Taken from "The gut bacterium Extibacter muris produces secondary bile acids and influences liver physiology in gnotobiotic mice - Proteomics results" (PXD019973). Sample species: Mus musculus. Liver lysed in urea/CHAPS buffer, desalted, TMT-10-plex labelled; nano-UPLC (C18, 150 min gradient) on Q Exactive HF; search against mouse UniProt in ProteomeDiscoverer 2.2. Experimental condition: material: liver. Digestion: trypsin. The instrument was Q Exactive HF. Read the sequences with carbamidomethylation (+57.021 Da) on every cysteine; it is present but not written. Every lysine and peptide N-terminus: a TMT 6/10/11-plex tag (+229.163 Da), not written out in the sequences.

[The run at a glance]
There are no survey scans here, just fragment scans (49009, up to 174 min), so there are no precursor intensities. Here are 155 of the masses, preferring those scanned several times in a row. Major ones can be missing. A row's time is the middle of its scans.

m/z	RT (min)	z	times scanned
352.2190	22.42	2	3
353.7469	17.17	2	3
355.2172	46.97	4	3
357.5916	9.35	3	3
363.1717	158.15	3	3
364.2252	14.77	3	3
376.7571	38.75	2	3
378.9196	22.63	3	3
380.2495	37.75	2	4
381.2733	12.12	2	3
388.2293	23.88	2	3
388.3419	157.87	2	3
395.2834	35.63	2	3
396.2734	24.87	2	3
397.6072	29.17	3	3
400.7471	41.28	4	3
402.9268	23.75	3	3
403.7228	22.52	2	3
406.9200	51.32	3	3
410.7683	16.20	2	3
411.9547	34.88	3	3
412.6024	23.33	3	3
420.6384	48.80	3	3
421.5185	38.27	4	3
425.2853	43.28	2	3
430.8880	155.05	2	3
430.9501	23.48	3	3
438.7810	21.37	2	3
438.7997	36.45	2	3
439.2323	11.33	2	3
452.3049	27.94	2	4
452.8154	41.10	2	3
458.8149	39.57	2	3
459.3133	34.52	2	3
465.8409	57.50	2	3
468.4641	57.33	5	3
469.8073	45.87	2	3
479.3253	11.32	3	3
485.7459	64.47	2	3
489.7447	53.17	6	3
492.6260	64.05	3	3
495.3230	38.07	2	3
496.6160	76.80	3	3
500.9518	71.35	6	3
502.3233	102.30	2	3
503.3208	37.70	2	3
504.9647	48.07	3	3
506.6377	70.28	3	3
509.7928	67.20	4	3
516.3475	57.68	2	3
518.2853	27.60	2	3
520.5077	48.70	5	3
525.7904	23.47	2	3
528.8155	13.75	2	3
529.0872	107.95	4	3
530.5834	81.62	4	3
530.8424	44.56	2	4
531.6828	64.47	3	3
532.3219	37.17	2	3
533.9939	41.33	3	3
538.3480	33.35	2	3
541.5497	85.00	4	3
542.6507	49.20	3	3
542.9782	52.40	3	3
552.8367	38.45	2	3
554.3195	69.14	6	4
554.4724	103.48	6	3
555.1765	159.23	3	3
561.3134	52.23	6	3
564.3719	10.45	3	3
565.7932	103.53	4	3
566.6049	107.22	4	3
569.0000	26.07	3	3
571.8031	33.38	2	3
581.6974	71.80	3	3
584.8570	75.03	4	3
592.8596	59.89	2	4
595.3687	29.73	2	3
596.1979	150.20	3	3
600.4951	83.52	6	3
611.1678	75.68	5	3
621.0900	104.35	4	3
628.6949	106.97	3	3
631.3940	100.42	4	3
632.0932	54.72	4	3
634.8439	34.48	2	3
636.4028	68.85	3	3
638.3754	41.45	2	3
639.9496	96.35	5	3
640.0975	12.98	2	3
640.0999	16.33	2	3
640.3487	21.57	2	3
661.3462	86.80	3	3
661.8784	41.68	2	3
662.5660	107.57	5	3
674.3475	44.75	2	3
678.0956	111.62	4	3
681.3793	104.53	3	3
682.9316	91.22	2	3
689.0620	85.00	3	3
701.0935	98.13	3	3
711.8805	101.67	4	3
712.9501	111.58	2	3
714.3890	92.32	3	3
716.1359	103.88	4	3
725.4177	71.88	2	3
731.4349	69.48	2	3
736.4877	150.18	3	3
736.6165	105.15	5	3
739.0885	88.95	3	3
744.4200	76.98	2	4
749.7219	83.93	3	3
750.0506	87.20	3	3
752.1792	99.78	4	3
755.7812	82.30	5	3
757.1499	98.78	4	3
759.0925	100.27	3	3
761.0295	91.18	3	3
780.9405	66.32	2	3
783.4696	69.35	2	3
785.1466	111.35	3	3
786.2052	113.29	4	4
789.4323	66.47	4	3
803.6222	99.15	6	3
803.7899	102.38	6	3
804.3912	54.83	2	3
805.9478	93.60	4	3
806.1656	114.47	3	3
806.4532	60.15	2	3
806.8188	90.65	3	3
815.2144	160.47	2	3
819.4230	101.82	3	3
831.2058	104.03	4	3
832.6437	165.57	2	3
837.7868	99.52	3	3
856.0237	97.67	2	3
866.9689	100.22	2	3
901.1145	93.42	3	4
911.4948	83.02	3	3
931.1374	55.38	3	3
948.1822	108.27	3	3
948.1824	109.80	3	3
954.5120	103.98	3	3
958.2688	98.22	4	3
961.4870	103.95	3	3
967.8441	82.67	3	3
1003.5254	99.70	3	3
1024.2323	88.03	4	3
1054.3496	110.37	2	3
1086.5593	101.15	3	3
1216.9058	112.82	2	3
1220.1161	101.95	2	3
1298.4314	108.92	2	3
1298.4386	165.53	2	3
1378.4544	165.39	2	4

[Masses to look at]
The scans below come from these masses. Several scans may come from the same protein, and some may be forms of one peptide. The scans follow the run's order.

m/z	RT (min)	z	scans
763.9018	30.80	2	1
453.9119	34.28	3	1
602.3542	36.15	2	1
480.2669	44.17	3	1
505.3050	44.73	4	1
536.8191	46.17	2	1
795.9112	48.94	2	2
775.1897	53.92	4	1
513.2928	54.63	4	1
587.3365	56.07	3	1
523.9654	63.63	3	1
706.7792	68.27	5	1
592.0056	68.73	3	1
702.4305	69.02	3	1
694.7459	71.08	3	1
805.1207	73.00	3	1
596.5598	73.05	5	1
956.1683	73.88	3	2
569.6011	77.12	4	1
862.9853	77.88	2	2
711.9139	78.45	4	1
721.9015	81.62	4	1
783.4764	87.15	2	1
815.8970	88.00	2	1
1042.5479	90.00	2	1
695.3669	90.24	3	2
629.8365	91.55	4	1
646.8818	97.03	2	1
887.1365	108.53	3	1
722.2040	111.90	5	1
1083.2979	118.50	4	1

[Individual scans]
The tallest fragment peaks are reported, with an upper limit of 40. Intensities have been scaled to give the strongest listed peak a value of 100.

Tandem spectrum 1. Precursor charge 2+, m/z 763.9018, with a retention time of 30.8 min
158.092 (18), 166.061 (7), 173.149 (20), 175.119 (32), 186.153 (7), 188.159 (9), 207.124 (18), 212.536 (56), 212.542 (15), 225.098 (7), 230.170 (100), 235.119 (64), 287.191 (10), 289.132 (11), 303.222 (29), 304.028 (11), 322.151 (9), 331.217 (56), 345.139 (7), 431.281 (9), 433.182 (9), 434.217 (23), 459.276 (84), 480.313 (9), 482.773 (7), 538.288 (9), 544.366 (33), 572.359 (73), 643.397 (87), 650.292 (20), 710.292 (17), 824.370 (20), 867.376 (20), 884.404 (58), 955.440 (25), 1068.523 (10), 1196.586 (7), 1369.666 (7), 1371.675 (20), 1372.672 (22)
Ion assignments: y1 +R at 175.12; y3 +QM at 434.22; y5 +SE at 650.29; y7 +PH at 884.40; y8 +A at 955.44; y9 +L at 1068.52; y10 +Q at 1196.59; b1 +T at 331.22; b2 +Q at 459.28; b3 +L at 572.36; b4 +A at 643.40; b7(2+) +PHS at 482.77; y1-NH3 at 158.09; y2-NH3 at 289.13; y7-NH3 at 867.38; b8-H2O(2+) at 538.29; a1 at 303.22; a2 at 431.28; a3 at 544.37; int PH-CO at 207.12; int HS at 225.10; int PH at 235.12; int PHS at 322.15; int SEQ at 345.14; int PHSEQM at 710.29; tag ion at 230.17
Top candidate: TQLAPHSEQMR
Estimated confidence: high, 99%
From: Apolipoprotein A-I (Apoa1, Q00623)

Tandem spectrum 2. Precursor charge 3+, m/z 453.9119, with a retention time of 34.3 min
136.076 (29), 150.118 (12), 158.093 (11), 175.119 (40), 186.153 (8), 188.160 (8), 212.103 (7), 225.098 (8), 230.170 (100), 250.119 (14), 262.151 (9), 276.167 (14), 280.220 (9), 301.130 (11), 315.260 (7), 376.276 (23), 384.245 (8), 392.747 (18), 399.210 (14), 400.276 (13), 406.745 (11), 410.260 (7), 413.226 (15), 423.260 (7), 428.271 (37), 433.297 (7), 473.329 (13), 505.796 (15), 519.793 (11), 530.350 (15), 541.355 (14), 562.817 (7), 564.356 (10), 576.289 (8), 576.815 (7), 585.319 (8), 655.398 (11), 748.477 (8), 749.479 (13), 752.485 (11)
Ion assignments: y1 +R at 175.12; y2 +T at 276.17; y3 +H at 413.23; y4 +Y at 576.29; b2 +PT at 428.27; b3 +L at 541.36; b4 +N at 655.40; y1-NH3 at 158.09; b2-H2O at 410.26; a2 at 400.28; imm Y at 136.08; tag ion at 230.17
Top candidate: PTLNEYHTR
Estimated confidence: high, 99%
From: Apolipoprotein A-I (Apoa1, Q00623)

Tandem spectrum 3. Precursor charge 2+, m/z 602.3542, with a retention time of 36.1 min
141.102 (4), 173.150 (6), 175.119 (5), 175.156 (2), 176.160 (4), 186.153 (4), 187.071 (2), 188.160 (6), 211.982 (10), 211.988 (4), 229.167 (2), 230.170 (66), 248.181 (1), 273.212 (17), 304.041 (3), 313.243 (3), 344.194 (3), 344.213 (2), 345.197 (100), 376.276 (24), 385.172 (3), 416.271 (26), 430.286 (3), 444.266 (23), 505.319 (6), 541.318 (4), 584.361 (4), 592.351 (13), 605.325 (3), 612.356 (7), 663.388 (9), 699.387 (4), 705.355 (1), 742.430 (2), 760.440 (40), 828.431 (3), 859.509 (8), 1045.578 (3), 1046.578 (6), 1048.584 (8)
Ion assignments: y1 +K at 376.28; y2 +E at 505.32; y3 +S at 592.35; y4 +A at 663.39; y5 +P at 760.44; y6 +V at 859.51; b1 +D at 345.20; b2 +V at 444.27; b3 +P at 541.32; b4 +A at 612.36; b5 +S at 699.39; b6 +E at 828.43; y5-H2O at 742.43; a2 at 416.27; a4 at 584.36; int PASE at 385.17; tag ion at 230.17
Top candidate: DVPASEK
Estimated confidence: high, 99%
From: Nucleobindin-1 (Nucb1, Q02819)

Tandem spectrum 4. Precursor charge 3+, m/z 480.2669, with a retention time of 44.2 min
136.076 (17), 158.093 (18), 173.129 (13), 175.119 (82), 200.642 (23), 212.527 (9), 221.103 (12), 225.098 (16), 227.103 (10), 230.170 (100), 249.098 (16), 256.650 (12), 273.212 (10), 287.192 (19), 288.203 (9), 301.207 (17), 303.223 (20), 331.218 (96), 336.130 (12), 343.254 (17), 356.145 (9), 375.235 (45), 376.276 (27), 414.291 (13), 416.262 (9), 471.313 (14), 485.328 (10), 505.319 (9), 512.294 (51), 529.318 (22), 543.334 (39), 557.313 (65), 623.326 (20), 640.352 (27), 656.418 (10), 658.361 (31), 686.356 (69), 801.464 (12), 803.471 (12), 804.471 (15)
Ion assignments: y1 +R at 175.12; y2 +L at 288.20; y3 +S at 375.24; y4 +H at 512.29; y4(2+) at 256.65; y5 +Q at 640.35; b1 +T at 331.22; b3 +PE at 557.31; b4 +E at 686.36; y1-NH3 at 158.09; y5-NH3 at 623.33; a1 at 303.22; a3 at 529.32; a4 at 658.36; int HS at 225.10; int PE at 227.10; int PEE at 356.15; tag ion at 230.17
Top candidate: TPEELQHSLR
Estimated confidence: high, 99%
From: 2-hydroxyacyl-CoA lyase 1 (Hacl1, Q9QXE0)

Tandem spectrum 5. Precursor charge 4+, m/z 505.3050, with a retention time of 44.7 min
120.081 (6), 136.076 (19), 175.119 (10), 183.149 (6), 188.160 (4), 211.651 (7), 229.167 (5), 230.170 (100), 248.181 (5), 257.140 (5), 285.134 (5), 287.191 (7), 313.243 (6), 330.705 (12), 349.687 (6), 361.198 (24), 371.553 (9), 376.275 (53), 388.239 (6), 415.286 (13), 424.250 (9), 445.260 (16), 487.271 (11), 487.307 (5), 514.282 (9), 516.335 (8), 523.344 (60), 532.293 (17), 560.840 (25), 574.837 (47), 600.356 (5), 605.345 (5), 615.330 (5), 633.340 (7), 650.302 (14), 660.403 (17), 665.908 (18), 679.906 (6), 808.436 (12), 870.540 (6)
Ion assignments: y1 +K at 376.28; y2 +F at 523.34; y3 +H at 660.40; y3(2+) at 330.71; y5 +PL at 870.54; b1 +G at 287.19; b2 +T at 388.24; b3 +G at 445.26; b4 +S at 532.29; b5 +T at 633.34; b8(2+) +TGK at 574.84; b10(2+) +PL at 679.91; b4-H2O at 514.28; b5-H2O at 615.33; a5 at 605.35; int HF-CO at 257.14; int HF at 285.13; int GK at 415.29; int TGK at 516.34; imm F at 120.08; tag ion at 230.17
Top candidate: GTGSTTGKPLHFK
Estimated confidence: high, 99%
From: Peptidyl-prolyl cis-trans isomerase D (Ppid, Q9CR16)

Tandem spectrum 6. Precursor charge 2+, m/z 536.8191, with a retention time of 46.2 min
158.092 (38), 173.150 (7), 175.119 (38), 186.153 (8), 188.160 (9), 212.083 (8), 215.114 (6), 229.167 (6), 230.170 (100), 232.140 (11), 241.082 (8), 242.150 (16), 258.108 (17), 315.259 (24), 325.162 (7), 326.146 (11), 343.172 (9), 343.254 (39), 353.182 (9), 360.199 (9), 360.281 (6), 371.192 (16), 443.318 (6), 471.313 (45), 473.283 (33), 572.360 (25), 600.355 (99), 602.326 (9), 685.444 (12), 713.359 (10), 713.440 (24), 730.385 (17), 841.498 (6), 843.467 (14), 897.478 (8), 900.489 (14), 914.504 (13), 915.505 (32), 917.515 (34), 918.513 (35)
Ion assignments: y1 +R at 175.12; y2 +G at 232.14; y3 +Q at 360.20; y4 +L at 473.28; y5 +E at 602.33; y6 +Q at 730.39; b1 +L at 343.25; b2 +Q at 471.31; b3 +E at 600.36; b4 +L at 713.44; b5 +Q at 841.50; y1-NH3 at 158.09; y2-NH3 at 215.11; y3-NH3 at 343.17; y6-NH3 at 713.36; a1 at 315.26; a2 at 443.32; a3 at 572.36; a4 at 685.44; int LQ at 242.15; int QE at 258.11; int QEL-H2O at 353.18; int QEL at 371.19; tag ion at 230.17
Top candidate: LQELQGR
Estimated confidence: high, 99%
From: Apolipoprotein A-I (Apoa1, Q00623) (or a close relative)

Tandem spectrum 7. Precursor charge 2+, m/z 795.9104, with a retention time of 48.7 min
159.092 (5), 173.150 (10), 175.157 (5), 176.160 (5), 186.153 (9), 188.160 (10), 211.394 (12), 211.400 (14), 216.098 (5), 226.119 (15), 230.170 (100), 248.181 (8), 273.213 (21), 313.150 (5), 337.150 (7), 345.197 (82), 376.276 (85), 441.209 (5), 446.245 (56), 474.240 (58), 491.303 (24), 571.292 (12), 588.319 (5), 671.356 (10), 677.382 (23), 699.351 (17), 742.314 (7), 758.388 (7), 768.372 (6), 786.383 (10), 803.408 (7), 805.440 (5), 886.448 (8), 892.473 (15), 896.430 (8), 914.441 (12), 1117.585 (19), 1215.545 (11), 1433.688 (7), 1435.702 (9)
Ion assignments: y1 +K at 376.28; y2 +D at 491.30; y3 +W at 677.38; y4 +Q at 805.44; y5 +S at 892.47; y7 +PQ at 1117.59; b1 +D at 345.20; b2 +E at 474.24; b3 +P at 571.29; b4 +Q at 699.35; b5 +S at 786.38; b6 +Q at 914.44; b8 +WD at 1215.55; b5-H2O at 768.37; b6-H2O at 896.43; a2 at 446.25; a4 at 671.36; a5 at 758.39; a6 at 886.45; int QS at 216.10; int PQ at 226.12; int PQS at 313.15; int PQSQ at 441.21; int PQSQWD at 742.31; imm W at 159.09; tag ion at 230.17
Top candidate: DEPQSQWDK
Estimated confidence: high, 99%
From: Apolipoprotein A-I (Apoa1, Q00623)

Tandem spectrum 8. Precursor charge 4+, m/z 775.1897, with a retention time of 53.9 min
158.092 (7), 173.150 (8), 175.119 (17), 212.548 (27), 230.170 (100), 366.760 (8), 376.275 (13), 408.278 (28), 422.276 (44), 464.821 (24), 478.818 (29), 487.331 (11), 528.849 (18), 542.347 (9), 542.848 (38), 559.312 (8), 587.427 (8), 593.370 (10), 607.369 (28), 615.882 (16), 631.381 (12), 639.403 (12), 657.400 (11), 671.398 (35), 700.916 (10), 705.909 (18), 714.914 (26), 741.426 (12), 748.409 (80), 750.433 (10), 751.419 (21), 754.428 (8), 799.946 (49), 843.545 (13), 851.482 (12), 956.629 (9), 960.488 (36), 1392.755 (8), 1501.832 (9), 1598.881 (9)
Ion assignments: y1 +R at 175.12; y6 at 748.41; y8 +PD at 960.49; y11 +PSK at 1501.83; y11(2+) at 751.42; y12 +P at 1598.88; y12(2+) at 799.95; b1 +K at 587.43; b3 +QQ at 843.55; b3(2+) at 422.28; b4 +L at 956.63; b4(2+) at 478.82; b5(2+) +Q at 542.85; b6(2+) +E at 607.37; b7(2+) +Q at 671.40; b8(2+) +S at 714.91; b9(2+) +A at 750.43; y1-NH3 at 158.09; b8-H2O(2+) at 705.91; b9-H2O(2+) at 741.43; int PSK at 542.35; int PPSK at 639.40; int PSKPD at 754.43; int PPSKPD at 851.48; tag ion at 230.17
Top candidate: KQQLQEQSAPPSKPDGQLQFR
Estimated confidence: high, 99%
From: Nucleobindin-1 (Nucb1, Q02819)

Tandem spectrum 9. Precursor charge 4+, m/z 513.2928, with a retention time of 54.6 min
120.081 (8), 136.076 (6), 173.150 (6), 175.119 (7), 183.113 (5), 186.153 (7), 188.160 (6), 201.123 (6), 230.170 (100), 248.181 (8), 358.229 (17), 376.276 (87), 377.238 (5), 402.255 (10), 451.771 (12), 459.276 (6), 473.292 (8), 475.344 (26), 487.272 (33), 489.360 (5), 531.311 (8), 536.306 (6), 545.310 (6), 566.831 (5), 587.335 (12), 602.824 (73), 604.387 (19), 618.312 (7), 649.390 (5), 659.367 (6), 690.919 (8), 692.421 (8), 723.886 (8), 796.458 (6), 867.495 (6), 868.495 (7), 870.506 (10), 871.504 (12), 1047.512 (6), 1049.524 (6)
Ion assignments: y1 +K at 376.28; y2 +V at 475.34; y3 +E at 604.39; b1 +Q at 358.23; b2 +E at 487.27; b3 +M at 618.31; b5(2+) +NK at 545.31; b6(2+) +D at 602.82; b7(2+) +L at 659.37; b8(2+) +E at 723.89; b5-H2O(2+) at 536.31; a2 at 459.28; int KD at 473.29; int NKD at 587.34; tag ion at 230.17
Top candidate: QEMNKDLEEVK
Estimated confidence: high, 99%
From: Apolipoprotein A-I (Apoa1, Q00623)

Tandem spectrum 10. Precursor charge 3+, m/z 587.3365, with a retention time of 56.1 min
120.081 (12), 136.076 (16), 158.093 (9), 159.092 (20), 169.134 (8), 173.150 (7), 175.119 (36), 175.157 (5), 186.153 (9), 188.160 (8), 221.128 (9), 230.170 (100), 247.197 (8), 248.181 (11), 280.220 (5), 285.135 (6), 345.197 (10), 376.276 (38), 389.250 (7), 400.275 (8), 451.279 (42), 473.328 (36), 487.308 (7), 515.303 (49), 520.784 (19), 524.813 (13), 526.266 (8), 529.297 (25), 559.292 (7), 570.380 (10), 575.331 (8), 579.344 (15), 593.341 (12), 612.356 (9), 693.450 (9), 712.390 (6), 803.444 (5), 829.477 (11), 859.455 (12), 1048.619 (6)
Ion assignments: y1 +R at 175.12; y3 +LT at 389.25; y4 +W at 575.33; y5 +H at 712.39; y6 +F at 859.46; b4(2+) at 451.28; b5 +F at 1048.62; b5(2+) at 524.81; b6(2+) +H at 593.34; y1-NH3 at 158.09; imm F at 120.08; imm W at 159.09; tag ion at 230.17
Top candidate: KAQDFHWLTR
Estimated confidence: high, 99%
From: 2-hydroxyacyl-CoA lyase 1 (Hacl1, Q9QXE0)

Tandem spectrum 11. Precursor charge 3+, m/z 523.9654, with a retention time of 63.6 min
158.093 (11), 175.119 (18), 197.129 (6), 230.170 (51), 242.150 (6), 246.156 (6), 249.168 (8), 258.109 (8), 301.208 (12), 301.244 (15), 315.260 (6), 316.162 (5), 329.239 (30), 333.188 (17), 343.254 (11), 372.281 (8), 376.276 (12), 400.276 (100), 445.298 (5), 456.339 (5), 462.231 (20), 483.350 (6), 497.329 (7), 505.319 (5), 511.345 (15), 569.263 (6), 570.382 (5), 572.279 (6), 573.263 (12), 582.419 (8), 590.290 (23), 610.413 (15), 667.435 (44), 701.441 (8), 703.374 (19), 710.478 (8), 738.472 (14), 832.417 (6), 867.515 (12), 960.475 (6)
Ion assignments: y1 +R at 175.12; y2 +A at 246.16; y3 +S at 333.19; y4 +E at 462.23; y5 +Q at 590.29; y6 +L at 703.37; y7 +E at 832.42; y9 +GA at 960.48; b1 +V at 329.24; b2 +A at 400.28; b3 +P at 497.33; b4 +L at 610.41; b5 +G at 667.44; b6 +A at 738.47; b7 +E at 867.52; y1-NH3 at 158.09; y3-NH3 at 316.16; y5-H2O at 572.28; y5-NH3 at 573.26; a1 at 301.24; a2 at 372.28; a4 at 582.42; a6 at 710.48; int LQ at 242.15; int QE at 258.11; tag ion at 230.17
Top candidate: VAPLGAELQESAR
Estimated confidence: high, 99%
From: Apolipoprotein A-I (Apoa1, Q00623)

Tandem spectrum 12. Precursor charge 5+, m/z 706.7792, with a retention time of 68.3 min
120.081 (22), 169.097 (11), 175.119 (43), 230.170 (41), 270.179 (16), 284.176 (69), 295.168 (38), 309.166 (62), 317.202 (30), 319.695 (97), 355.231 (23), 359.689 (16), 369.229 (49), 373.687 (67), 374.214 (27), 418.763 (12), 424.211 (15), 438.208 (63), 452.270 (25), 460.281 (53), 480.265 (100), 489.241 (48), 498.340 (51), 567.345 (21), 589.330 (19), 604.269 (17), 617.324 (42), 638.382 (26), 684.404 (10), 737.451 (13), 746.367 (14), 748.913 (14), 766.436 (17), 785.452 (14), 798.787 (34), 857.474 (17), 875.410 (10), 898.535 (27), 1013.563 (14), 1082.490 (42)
Ion assignments: y1 +R at 175.12; y4 +PLI at 498.34; y6 +GE at 684.40; y7 +T at 785.45; y8 +I at 898.54; y9 +D at 1013.56; y13(2+) at 857.47; y16(3+) +PKE at 766.44; y17(3+) +P at 798.79; b1 +S at 317.20; b2 +Y at 480.27; b3 +H at 617.32; b3(2+) at 309.17; b4 +E at 746.37; b4(2+) at 373.69; b5 +E at 875.41; b5(2+) at 438.21; a2 at 452.27; a3 at 589.33; imm F at 120.08; tag ion at 230.17
Top candidate: SYHEEFNPPKEPMKDDITGEPLIR
Estimated confidence: high, 99%
From: Adenylate kinase 2, mitochondrial (Ak2, Q9WTP6)

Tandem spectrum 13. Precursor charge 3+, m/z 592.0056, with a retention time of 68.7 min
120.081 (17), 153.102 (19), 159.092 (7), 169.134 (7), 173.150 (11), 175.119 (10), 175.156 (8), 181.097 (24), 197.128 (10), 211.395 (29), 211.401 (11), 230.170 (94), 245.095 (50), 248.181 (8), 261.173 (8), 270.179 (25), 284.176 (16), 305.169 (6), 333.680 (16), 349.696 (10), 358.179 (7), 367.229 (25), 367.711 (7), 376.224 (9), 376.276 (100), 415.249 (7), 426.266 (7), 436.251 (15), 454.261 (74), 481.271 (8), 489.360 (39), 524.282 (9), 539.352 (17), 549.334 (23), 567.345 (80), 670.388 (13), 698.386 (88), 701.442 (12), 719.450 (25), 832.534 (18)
Ion assignments: y1 +K at 376.28; y2 +L at 489.36; y4 +ET at 719.45; y5 +L at 832.53; b1 +H at 367.23; b2 +S at 454.26; b3 +L at 567.35; b3(2+) at 284.18; b4 +M at 698.39; b4(2+) at 349.70; y4-H2O at 701.44; b2-H2O at 436.25; b3-H2O at 549.33; a2 at 426.27; a3 at 539.35; a4 at 670.39; int PM(ox) at 245.10; int PM(ox)L at 358.18; tag ion at 230.17
Top candidate: HSLMPM(ox)LETLK
Estimated confidence: high, 99%
From: Apolipoprotein A-I (Apoa1, Q00623)

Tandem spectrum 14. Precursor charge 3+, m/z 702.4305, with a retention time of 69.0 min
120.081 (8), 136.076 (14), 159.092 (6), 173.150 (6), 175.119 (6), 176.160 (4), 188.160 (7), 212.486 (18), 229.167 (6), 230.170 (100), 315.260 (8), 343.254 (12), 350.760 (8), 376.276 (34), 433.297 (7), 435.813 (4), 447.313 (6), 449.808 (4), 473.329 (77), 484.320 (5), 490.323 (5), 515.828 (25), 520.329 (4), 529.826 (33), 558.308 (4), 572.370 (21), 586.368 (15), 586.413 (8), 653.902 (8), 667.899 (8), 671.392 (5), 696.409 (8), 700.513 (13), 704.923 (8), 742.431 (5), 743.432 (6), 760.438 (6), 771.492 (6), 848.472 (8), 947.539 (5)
Ion assignments: y1 +K at 376.28; y2 +P at 473.33; y3 +L at 586.41; y5 +GQ at 771.49; b1 +L at 343.25; b2 +K at 700.51; b2(2+) at 350.76; b4(2+) +PT at 449.81; b5(2+) +C at 529.83; b6(2+) +L at 586.37; b7(2+) +Y at 667.90; b8(2+) +G at 696.41; b9(2+) +Q at 760.44; a1 at 315.26; imm Y at 136.08; tag ion at 230.17
Top candidate: LKPTCLYGQLPK
Estimated confidence: high, 99%
From: Glutathione S-transferase P 1 (Gstp1, P19157) (or a close relative)

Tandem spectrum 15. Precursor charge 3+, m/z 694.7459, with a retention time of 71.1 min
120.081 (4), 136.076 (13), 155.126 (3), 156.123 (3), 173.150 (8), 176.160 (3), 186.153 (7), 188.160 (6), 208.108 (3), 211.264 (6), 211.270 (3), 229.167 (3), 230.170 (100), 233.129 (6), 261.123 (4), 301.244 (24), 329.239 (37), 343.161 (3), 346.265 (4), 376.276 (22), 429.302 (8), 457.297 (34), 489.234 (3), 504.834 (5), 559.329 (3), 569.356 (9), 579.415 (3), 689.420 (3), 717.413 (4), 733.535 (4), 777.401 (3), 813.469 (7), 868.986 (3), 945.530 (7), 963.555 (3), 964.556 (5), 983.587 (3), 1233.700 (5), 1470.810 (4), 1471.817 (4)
Ion assignments: y1 +K at 376.28; y2 +K at 733.54; y4(2+) +FQ at 504.83; y5(2+) +E at 569.36; y9(2+) at 813.47; b1 +V at 329.24; b2 +Q at 457.30; b4 +PY at 717.41; b6 +LD at 945.53; y10-NH3(2+) at 868.99; a1 at 301.24; a2 at 429.30; a4 at 689.42; int PY-CO at 233.13; int PY at 261.12; int PYLD at 489.23; imm F at 120.08; imm Y at 136.08; tag ion at 230.17
Top candidate: VQPYLDEFQKK
Estimated confidence: high, 99%
From: Apolipoprotein A-I (Apoa1, Q00623)

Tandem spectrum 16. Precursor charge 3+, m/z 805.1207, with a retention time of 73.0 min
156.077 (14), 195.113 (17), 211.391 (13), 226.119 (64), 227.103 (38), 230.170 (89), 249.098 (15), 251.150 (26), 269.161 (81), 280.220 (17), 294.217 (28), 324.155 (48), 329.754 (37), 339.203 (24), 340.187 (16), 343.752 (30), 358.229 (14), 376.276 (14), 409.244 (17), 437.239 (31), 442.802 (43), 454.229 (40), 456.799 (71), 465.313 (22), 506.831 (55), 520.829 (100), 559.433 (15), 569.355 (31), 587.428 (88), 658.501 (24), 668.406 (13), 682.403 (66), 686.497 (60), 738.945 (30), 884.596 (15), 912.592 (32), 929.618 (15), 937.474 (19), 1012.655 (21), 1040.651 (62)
Ion assignments: y2 +HL at 269.16; y8 at 937.47; b1 +K at 587.43; b1(2+) at 294.22; b2 +V at 686.50; b2(2+) at 343.75; b4 +PE at 912.59; b4(2+) at 456.80; b5 +Q at 1040.65; b5(2+) at 520.83; b6(2+) +P at 569.36; b8(2+) +PE at 682.40; b9(2+) +L at 738.95; y2-H2O at 251.15; a1 at 559.43; a2 at 658.50; a4 at 884.60; a5 at 1012.66; int PP at 195.11; int QP at 226.12; int PE at 227.10; int PPE at 324.16; int LPQ at 339.20; int PEL at 340.19; int PPEL at 437.24; int VPEQ at 454.23; tag ion at 230.17
Top candidate: KVPEQPPELPQLDSQHL
Estimated confidence: high, 99%
From: Nucleobindin-1 (Nucb1, Q02819)

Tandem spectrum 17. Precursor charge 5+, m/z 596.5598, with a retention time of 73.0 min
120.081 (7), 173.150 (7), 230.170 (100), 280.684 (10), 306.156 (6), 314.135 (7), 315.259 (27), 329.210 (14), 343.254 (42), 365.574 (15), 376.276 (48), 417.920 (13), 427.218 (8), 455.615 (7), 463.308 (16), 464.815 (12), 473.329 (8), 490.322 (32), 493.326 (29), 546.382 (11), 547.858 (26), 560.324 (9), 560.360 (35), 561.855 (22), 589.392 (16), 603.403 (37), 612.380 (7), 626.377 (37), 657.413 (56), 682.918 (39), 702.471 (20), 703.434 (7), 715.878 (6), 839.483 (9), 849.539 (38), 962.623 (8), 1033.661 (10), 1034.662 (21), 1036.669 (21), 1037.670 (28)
Ion assignments: y1 +K at 376.28; y2 +S at 463.31; y3 +P at 560.36; y3(2+) at 280.68; y4 +P at 657.41; y4(2+) at 329.21; b4(2+) at 464.82; b5(2+) +G at 493.33; b6(2+) +H at 561.86; b7(2+) +E at 626.38; b7(3+) at 417.92; b8(2+) +L at 682.92; b8(3+) at 455.62; b11(2+) +PSE at 839.48; int PAH at 306.16; int PSE at 314.14; int ELPS at 427.22; tag ion at 230.17
Top candidate: VKLEGHELPSELPAHLLPPSK
Estimated confidence: high, 99%
From: EH domain-containing protein 3 (Ehd3, Q9QXY6)

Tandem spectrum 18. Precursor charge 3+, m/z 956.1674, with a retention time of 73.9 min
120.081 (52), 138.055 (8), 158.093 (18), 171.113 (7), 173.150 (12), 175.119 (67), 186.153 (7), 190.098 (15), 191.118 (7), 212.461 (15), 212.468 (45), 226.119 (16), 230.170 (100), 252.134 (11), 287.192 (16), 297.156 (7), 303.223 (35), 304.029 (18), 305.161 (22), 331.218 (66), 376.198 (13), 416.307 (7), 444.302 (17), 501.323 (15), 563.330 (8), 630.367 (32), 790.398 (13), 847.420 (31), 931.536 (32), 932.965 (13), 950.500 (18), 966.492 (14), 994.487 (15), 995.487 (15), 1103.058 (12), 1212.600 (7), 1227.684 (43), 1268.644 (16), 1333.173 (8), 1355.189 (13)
Ion assignments: y1 +R at 175.12; y5 at 563.33; y9 at 931.54; y12 +PQA at 1227.68; b1 +T at 331.22; b2 +L at 444.30; b3 +G at 501.32; b4 +E at 630.37; b5 +C at 790.40; b6 +G at 847.42; b7 +F at 994.49; y1-NH3 at 158.09; y2-NH3 at 305.16; y3-NH3 at 376.20; a1 at 303.22; a2 at 416.31; a7 at 966.49; int LG at 171.11; int PQ at 226.12; int PQA at 297.16; imm F at 120.08; tag ion at 230.17; b7 isotope at 995.49
Top candidate: TLGECGFTSQTARPQAPATVGLAFR at M+1
Estimated confidence: medium, 80%
Lower-ranked matches: TLGECGFTSQ(deam)TARPQAPATVGLAFR (very low, 5%)
From: Elongin-B (Elob, P62869)

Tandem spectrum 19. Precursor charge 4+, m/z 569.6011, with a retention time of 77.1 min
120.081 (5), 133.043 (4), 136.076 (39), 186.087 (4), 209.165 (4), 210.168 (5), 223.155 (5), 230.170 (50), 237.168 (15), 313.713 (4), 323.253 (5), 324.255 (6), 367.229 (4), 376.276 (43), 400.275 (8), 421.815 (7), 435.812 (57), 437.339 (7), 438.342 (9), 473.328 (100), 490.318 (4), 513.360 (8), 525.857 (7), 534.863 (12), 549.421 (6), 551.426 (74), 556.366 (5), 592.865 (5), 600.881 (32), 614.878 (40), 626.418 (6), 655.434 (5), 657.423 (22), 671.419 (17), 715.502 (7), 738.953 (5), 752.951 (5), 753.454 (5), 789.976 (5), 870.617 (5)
Compared with scan 14, this peptide measures about 170.11 Da heavier. Recurring here: that scan's y1 and y2. Shifted by that mass, divided by the ion's charge: that scan's b1 to 513.36 (b3 here), b2 to 870.62 (b4 here), b2(2+) to 435.81 (b4(2+) here), b4(2+) to 534.86 (b6(2+) here), b5(2+) to 614.88 (b7(2+) here).
Ion assignments: y1 +K at 376.28; y2 +P at 473.33; y2(2+) at 237.17; b2 +GL at 400.28; b3 +L at 513.36; b4 +K at 870.62; b4(2+) at 435.81; b6(2+) +PT at 534.86; b7(2+) +C at 614.88; b8(2+) +L at 671.42; b9(2+) +Y at 752.95; b6-H2O(2+) at 525.86; int GQ at 186.09; int KPT at 556.37; imm C(cam) at 133.04; imm Y at 136.08; tag ion at 230.17; b9(2+) isotope at 753.45
Top candidate: GLLKPTCLYGQLPK
Estimated confidence: high, 99%
From: Glutathione S-transferase P 1 (Gstp1, P19157) (or a close relative)

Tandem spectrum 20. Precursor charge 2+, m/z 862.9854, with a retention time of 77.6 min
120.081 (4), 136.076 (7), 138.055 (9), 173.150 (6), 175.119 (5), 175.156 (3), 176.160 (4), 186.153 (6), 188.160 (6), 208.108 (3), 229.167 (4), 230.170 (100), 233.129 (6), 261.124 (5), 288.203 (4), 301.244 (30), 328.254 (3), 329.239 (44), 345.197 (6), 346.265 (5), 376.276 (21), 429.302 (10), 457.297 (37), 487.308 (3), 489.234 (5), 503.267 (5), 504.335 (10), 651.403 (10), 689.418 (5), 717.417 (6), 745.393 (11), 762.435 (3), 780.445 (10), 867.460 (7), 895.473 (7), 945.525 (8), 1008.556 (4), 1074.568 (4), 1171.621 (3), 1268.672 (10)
Against scan 15, the neutral mass is about 357.26 Da lighter. Recurring here: that scan's b1, b2, b4, b6 and y1.
Ion assignments: y1 +K at 376.28; y2 +Q at 504.34; y3 +F at 651.40; y4 +E at 780.45; y5 +D at 895.47; y6 +L at 1008.56; y7 +Y at 1171.62; y8 +P at 1268.67; b1 +V at 329.24; b2 +Q at 457.30; b4 +PY at 717.42; b6 +LD at 945.53; b7 +E at 1074.57; y2-NH3 at 487.31; y4-H2O at 762.44; a1 at 301.24; a2 at 429.30; a4 at 689.42; int PY-CO at 233.13; int PY at 261.12; int PYLD at 489.23; imm F at 120.08; imm Y at 136.08; tag ion at 230.17
Top candidate: VQPYLDEFQK
Estimated confidence: high, 99%
From: Apolipoprotein A-I (Apoa1, Q00623)

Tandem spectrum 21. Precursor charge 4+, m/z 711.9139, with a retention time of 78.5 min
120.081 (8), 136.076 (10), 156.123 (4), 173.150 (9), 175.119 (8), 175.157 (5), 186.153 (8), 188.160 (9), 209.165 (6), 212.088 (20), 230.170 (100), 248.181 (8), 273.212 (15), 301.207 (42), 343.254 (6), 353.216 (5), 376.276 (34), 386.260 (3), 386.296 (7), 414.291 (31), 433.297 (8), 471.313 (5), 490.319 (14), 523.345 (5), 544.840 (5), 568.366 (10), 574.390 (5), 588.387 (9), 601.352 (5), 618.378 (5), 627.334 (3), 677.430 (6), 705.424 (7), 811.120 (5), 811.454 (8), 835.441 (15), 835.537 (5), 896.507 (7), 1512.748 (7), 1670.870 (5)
Ion assignments: y1 +K at 376.28; y2 +G at 433.30; y3 +G at 490.32; y4 +Q at 618.38; y13(2+) at 835.44; y18(3+) at 811.12; b1 +A at 301.21; b2 +L at 414.29; b4 +PG at 568.37; b5 +H at 705.42; b5(2+) at 353.22; b7(2+) +LK at 588.39; y4-NH3 at 601.35; a1 at 273.21; a2 at 386.30; a5 at 677.43; imm F at 120.08; tag ion at 230.17; y18(3+) isotope at 811.45
Top candidate: ALPGHLKPFETLLSQNQGGK with a sodium ion in place of a proton (+21.982 Da); the site is not settled
Estimated confidence: low, 40%
From: Glutathione S-transferase P 1 (Gstp1, P19157) (or a close relative), if the peptide is right

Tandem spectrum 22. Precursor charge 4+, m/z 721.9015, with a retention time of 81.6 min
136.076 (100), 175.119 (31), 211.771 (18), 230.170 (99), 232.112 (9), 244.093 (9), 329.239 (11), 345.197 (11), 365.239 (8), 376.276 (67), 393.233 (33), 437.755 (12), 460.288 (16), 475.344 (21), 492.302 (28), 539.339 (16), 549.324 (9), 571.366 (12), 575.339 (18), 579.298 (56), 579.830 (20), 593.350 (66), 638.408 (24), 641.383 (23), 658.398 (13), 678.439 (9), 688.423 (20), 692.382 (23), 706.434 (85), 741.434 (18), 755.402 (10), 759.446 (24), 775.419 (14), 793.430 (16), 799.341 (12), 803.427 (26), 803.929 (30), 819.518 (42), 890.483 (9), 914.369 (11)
Ion assignments: y1 +K at 376.28; y2 +V at 475.34; y3 +Y at 638.41; y7(2+) at 641.38; b1 +Y at 393.23; b2 +V at 492.30; b3 +T at 593.35; b4 +L at 706.43; b5 +I at 819.52; b3-H2O at 575.34; b4-H2O at 688.42; a1 at 365.24; a4 at 678.44; int EN at 244.09; imm Y at 136.08; tag ion at 230.17
Top candidate: YVTLIYTNYENGKNDYVK
Estimated confidence: high, 99%
From: Glutathione S-transferase P 1 (Gstp1, P19157)

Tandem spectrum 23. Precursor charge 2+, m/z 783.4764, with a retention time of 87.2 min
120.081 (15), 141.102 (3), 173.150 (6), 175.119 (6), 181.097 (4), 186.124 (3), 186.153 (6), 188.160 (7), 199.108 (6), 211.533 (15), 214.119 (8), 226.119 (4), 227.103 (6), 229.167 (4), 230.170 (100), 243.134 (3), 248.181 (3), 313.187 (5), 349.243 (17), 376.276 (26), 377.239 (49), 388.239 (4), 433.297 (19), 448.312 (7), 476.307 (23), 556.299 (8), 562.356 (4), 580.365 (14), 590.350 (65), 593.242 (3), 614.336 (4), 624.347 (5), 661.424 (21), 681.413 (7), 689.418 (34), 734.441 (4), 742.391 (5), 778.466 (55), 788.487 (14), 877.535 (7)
Ion assignments: y1 +K at 376.28; y2 +G at 433.30; y3 +F at 580.37; y4 +T at 681.41; y5 +P at 778.47; y6 +V at 877.54; b1 +F at 377.24; b2 +V at 476.31; b3 +N at 590.35; b4 +V at 689.42; b5 +V at 788.49; a1 at 349.24; a2 at 448.31; a3 at 562.36; a4 at 661.42; int PT-H2O at 181.10; int VN-CO at 186.12; int PT at 199.11; int VN at 214.12; int VNV at 313.19; imm F at 120.08; tag ion at 230.17
Top candidate: FVNVVPTFGK
Estimated confidence: high, 99%
From: Ubiquitin-like FUBI-ribosomal protein eS30 fusion protein (Fau, P62862)

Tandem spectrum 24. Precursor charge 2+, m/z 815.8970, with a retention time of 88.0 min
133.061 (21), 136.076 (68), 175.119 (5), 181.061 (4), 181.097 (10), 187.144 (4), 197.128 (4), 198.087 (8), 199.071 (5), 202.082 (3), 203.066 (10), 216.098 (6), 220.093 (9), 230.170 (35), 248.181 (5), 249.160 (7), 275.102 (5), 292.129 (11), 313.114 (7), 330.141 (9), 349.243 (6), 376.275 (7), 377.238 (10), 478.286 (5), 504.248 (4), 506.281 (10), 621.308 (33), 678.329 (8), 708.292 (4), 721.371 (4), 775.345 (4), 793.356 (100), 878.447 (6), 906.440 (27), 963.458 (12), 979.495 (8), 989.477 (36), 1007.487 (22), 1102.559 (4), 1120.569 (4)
Ion assignments: y1 +N at 133.06; y2 +S at 220.09; b1 +F at 377.24; b2 +E at 506.28; b3 +D at 621.31; b4 +G at 678.33; b5 +D at 793.36; b6 +L at 906.44; b7 +T at 1007.49; b8 +L at 1120.57; y2-H2O at 202.08; y2-NH3 at 203.07; y3-H2O at 330.14; b5-H2O at 775.35; b7-H2O at 989.48; b8-H2O at 1102.56; a1 at 349.24; a2 at 478.29; a6 at 878.45; a7 at 979.50; int QS-H2O at 198.09; int QS at 216.10; int YQ at 292.13; imm Y at 136.08; tag ion at 230.17
Top candidate: FEDGDLTLYQSN
Estimated confidence: high, 99%
From: Glutathione S-transferase P 1 (Gstp1, P19157) (or a close relative)

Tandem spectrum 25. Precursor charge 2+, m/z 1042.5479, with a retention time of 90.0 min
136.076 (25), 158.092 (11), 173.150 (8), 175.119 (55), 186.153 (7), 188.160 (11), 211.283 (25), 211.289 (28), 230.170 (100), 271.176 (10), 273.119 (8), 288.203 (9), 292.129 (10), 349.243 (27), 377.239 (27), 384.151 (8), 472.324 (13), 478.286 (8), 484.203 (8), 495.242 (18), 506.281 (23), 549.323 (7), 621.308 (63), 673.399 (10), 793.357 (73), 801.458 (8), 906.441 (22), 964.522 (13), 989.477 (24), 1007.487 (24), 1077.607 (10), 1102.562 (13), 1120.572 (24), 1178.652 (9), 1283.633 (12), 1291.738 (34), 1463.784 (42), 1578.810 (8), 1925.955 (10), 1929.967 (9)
Relative to scan 24, the neutral mass is about 453.30 Da heavier. Shared peaks include scan 24's b1, b2, b3, b5, b6, b7 and b8. Shifted by that mass: that scan's y2 to 673.40 (y6 here).
Ion assignments: y1 +R at 175.12; y2 +L at 288.20; y4 +AI at 472.32; y6 +SN at 673.40; y7 +Q at 801.46; y8 +Y at 964.52; y9 +L at 1077.61; y10 +T at 1178.65; y11 +L at 1291.74; y13 +GD at 1463.78; y14 +D at 1578.81; b1 +F at 377.24; b2 +E at 506.28; b3 +D at 621.31; b5 +GD at 793.36; b6 +L at 906.44; b7 +T at 1007.49; b8 +L at 1120.57; b9 +Y at 1283.63; y1-NH3 at 158.09; y2-NH3 at 271.18; b7-H2O at 989.48; b8-H2O at 1102.56; a1 at 349.24; a2 at 478.29; int SNA at 273.12; int YQ at 292.13; imm Y at 136.08; tag ion at 230.17
Top candidate: FEDGDLTLYQSNAILR
Estimated confidence: high, 99%
From: Glutathione S-transferase P 1 (Gstp1, P19157) (or a close relative)

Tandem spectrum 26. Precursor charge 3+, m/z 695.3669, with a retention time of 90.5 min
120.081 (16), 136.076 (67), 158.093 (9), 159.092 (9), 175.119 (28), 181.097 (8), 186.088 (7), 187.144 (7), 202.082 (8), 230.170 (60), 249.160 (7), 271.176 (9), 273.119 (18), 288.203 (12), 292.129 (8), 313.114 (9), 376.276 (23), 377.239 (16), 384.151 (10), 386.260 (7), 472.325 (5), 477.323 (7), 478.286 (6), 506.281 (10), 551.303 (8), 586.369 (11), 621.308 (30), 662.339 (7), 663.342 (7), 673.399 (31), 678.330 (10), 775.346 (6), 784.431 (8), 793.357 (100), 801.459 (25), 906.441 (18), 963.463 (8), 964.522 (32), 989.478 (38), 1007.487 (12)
The same neutral mass as scan 25, at another charge. The peaks in common include scan 25's b6, b7, y1, y2, y4, y6, y7 and y8.
Ion assignments: y1 +R at 175.12; y2 +L at 288.20; y4 +AI at 472.33; y5 +N at 586.37; y6 +S at 673.40; y7 +Q at 801.46; y8 +Y at 964.52; b1 +F at 377.24; b2 +E at 506.28; b3 +D at 621.31; b4 +G at 678.33; b5 +D at 793.36; b6 +L at 906.44; b7 +T at 1007.49; y1-NH3 at 158.09; y2-NH3 at 271.18; y7-NH3 at 784.43; b5-H2O at 775.35; b7-H2O at 989.48; a2 at 478.29; int NA at 186.09; int SN at 202.08; int SNA at 273.12; int YQ at 292.13; imm F at 120.08; imm Y at 136.08; tag ion at 230.17
Top candidate: FEDGDLTLYQSNAILR
Estimated confidence: high, 99%
From: Glutathione S-transferase P 1 (Gstp1, P19157) (or a close relative)

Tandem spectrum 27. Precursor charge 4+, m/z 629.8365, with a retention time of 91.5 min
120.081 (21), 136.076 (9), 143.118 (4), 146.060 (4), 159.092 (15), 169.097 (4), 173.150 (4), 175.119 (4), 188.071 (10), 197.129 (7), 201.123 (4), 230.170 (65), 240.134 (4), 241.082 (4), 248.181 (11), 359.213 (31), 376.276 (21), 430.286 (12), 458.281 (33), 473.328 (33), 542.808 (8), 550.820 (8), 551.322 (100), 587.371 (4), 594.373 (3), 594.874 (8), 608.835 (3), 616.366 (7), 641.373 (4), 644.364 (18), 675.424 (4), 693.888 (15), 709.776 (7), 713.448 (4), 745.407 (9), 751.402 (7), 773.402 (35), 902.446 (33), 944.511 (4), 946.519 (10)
Ion assignments: y1 +K at 376.28; y2 +P at 473.33; y3 +N at 587.37; y7(2+) at 551.32; y8(2+) +D at 608.84; y10(2+) +GL at 693.89; y11(2+) +D at 751.40; b1 +E at 359.21; b2 +V at 458.28; b3 +W at 644.36; b4 +E at 773.40; b5 +E at 902.45; y7-NH3(2+) at 542.81; a2 at 430.29; a3 at 616.37; a4 at 745.41; imm F at 120.08; imm W at 159.09; tag ion at 230.17
Top candidate: EVWEELDGLDPNRFNPK
Estimated confidence: high, 99%
From: Nucleobindin-1 (Nucb1, Q02819)

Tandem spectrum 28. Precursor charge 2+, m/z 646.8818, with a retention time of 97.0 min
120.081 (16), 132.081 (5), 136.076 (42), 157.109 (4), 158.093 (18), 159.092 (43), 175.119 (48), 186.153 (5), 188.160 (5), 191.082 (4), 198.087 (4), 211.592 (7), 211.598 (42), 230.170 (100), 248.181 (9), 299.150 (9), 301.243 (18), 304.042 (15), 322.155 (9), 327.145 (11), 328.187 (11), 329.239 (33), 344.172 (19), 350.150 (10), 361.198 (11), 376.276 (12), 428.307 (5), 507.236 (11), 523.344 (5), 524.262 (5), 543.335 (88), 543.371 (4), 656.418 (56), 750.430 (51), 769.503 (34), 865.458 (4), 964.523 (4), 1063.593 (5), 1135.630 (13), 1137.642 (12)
Ion assignments: y1 +R at 175.12; y2 +W at 361.20; y3 +Y at 524.26; y5 +LL at 750.43; y6 +D at 865.46; y7 +V at 964.52; b1 +V at 329.24; b2 +V at 428.31; b3 +D at 543.34; b4 +L at 656.42; b5 +L at 769.50; y1-H2O at 157.11; y1-NH3 at 158.09; y2-NH3 at 344.17; y3-NH3 at 507.24; a1 at 301.24; int YW-CO at 322.16; int VDL at 328.19; int YW at 350.15; imm Y at 136.08; imm W at 159.09; tag ion at 230.17
Top candidate: VVDLLYWR
Estimated confidence: high, 99%
From: Reticulon-4 (Rtn4, Q99P72)

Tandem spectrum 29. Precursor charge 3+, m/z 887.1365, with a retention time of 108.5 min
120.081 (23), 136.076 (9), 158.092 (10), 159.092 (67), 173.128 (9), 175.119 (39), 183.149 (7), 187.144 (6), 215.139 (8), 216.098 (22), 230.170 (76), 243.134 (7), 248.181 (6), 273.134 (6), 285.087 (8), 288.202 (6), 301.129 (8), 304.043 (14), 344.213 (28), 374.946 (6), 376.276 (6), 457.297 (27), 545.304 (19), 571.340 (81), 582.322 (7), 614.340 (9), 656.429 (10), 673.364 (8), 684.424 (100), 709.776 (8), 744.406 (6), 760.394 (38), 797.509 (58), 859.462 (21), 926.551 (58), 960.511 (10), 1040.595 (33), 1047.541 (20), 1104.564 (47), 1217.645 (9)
Ion assignments: y1 +R at 175.12; y4 +LQE at 545.30; y5 +Q at 673.36; y6 +S at 760.39; y7 +V at 859.46; y8 +T at 960.51; y9 +S at 1047.54; y10 +G at 1104.56; y11 +L at 1217.65; b1 +N at 344.21; b2 +L at 457.30; b3 +N at 571.34; b4 +L at 684.42; b5 +L at 797.51; b6 +E at 926.55; b7 +N at 1040.60; y1-NH3 at 158.09; a4 at 656.43; int TL-CO at 187.14; int TL at 215.14; int SQ at 216.10; int LE at 243.13; int NW-CO at 273.13; int NW at 301.13; imm W at 159.09; tag ion at 230.17
Top candidate: NLNLLENWDTLGSTVSQLQER
Estimated confidence: high, 99%
From: Apolipoprotein A-I (Apoa1, Q00623)

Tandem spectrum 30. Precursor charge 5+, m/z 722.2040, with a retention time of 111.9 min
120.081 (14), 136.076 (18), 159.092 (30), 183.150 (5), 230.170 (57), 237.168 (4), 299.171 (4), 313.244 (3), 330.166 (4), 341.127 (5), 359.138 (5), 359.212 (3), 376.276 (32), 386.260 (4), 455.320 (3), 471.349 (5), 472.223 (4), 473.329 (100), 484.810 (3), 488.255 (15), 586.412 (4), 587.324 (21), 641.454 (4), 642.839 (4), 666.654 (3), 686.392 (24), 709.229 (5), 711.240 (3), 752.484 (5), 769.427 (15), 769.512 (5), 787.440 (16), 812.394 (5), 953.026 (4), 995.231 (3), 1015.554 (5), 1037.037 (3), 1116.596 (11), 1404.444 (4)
Against scan 19, this peptide measures about 1331.61 Da heavier. Shared peaks include scan 19's y1, y2 and y2(2+).
Ion assignments: y1 +K at 376.28; y2 +P at 473.33; y2(2+) at 237.17; y3 +L at 586.41; b1 +E at 359.21; b2 +E at 488.26; b3 +V at 587.32; b4 +V at 686.39; b5 +T at 787.44; b7 +ID at 1015.55; b8 +T at 1116.60; y2-H2O at 455.32; b5-H2O at 769.43; int QGL at 299.17; int TID at 330.17; int PTC-H2O at 341.13; int PTC at 359.14; int LK at 471.35; int PTCL at 472.22; int GLLK at 641.45; imm Y at 136.08; imm W at 159.09; tag ion at 230.17
Top candidate: EEVVTIDTWMQGLLKPTCLYGQLPK
Estimated confidence: fairly high, 90%
From: Glutathione S-transferase P 1 (Gstp1, P19157) (or a close relative)

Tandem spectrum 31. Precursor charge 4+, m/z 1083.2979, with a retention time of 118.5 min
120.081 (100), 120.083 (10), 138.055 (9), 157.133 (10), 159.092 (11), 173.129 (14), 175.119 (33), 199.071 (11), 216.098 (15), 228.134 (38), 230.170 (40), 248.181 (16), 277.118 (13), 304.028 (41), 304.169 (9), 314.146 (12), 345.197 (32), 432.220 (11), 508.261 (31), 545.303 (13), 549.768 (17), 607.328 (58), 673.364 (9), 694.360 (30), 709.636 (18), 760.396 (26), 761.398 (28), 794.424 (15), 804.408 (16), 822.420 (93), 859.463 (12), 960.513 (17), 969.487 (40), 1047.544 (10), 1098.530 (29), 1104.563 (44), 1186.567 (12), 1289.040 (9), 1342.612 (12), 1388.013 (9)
Ion assignments: y1 +R at 175.12; y3 +QE at 432.22; y4 +L at 545.30; y5 +Q at 673.36; y6 +S at 760.40; y7 +V at 859.46; y8 +T at 960.51; y9 +S at 1047.54; y10 +G at 1104.56; b1 +D at 345.20; b2 +Y at 508.26; b3 +V at 607.33; b4 +S at 694.36; b5 +Q at 822.42; b6 +F at 969.49; b7 +E at 1098.53; b5-H2O at 804.41; b10-NH3 at 1342.61; a5 at 794.42; int SQ at 216.10; int LN at 228.13; int FE at 277.12; int GQQ at 314.15; imm F at 120.08; imm W at 159.09; tag ion at 230.17; y6 isotope at 761.40
Top candidate: DYVSQFESSSLGQQLNLNLLENWDTLGSTVSQLQER at M+2
Estimated confidence: medium, 80%
From: Apolipoprotein A-I (Apoa1, Q00623), if the peptide is right

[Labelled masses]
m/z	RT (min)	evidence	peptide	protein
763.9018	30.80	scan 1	TQLAPHSEQMR	Apoa1
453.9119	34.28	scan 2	PTLNEYHTR	Apoa1
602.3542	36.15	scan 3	DVPASEK	Nucb1
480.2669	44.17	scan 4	TPEELQHSLR	Hacl1
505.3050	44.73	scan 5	GTGSTTGKPLHFK	Ppid
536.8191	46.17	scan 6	LQELQGR	Apoa1 (or a close relative)
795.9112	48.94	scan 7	DEPQSQWDK	Apoa1
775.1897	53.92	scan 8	KQQLQEQSAPPSKPDGQLQFR	Nucb1
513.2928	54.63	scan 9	QEMNKDLEEVK	Apoa1
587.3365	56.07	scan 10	KAQDFHWLTR	Hacl1
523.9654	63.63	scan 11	VAPLGAELQESAR	Apoa1
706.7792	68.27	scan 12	SYHEEFNPPKEPMKDDITGEPLIR	Ak2
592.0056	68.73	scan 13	HSLMPM(ox)LETLK	Apoa1
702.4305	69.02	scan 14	LKPTCLYGQLPK	Gstp1 (or a close relative)
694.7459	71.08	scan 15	VQPYLDEFQKK	Apoa1
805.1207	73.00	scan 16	KVPEQPPELPQLDSQHL	Nucb1
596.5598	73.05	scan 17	VKLEGHELPSELPAHLLPPSK	Ehd3
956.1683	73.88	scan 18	TLGECGFTSQTARPQAPATVGLAFR at M+1 (uncertain)	Elob
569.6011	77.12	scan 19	GLLKPTCLYGQLPK	Gstp1 (or a close relative)
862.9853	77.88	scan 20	VQPYLDEFQK	Apoa1
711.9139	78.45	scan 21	ALPGHLKPFETLLSQNQGGK with a sodium ion in place of a proton (+21.982 Da) (unlocalised) (only a guess)	Gstp1 (or a close relative), if the peptide is right
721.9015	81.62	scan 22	YVTLIYTNYENGKNDYVK	Gstp1
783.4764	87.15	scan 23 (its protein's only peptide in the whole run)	FVNVVPTFGK	Fau (rests on one peptide)
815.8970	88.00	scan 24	FEDGDLTLYQSN	Gstp1 (or a close relative)
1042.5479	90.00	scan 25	FEDGDLTLYQSNAILR	Gstp1 (or a close relative)
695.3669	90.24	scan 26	FEDGDLTLYQSNAILR	Gstp1 (or a close relative)
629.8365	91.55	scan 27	EVWEELDGLDPNRFNPK	Nucb1
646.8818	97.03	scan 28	VVDLLYWR	Rtn4
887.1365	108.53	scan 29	NLNLLENWDTLGSTVSQLQER	Apoa1
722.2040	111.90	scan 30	EEVVTIDTWMQGLLKPTCLYGQLPK	Gstp1 (or a close relative)
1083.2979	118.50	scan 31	DYVSQFESSSLGQQLNLNLLENWDTLGSTVSQLQER at M+2 (uncertain)	Apoa1, if the peptide is right

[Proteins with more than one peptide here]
- Scans 1, 2, 6, 7, 9, 11, 13, 15, 20 and 29: 10 peptides of Apolipoprotein A-I (Apoa1, Q00623). These scans cover residues 25-33, 66-86, 107-117, 120-130, 142-154, 157-163, 184-194, 208-216 and 237-247 of its 264 residues. 1 of the peptides could also come from a close relative. Scan 31 may belong here too.
- Scans 3, 8, 16 and 27: 4 peptides of Nucleobindin-1 (Nucb1, Q02819). These scans cover residues 229-245, 399-419 and 436-459 of its 459 residues.
- Scans 4 and 10: 2 peptides of 2-hydroxyacyl-CoA lyase 1 (Hacl1, Q9QXE0). These scans cover residues 537-546 and 569-578 of its 581 residues.
- Scans 14, 19, 22, 24, 25, 26 and 30: 6 peptides of Glutathione S-transferase P 1 (Gstp1, P19157). These scans cover residues 31-71 and 104-121 of its 210 residues. 5 of the peptides could also come from a close relative. Scan 21 may belong here too.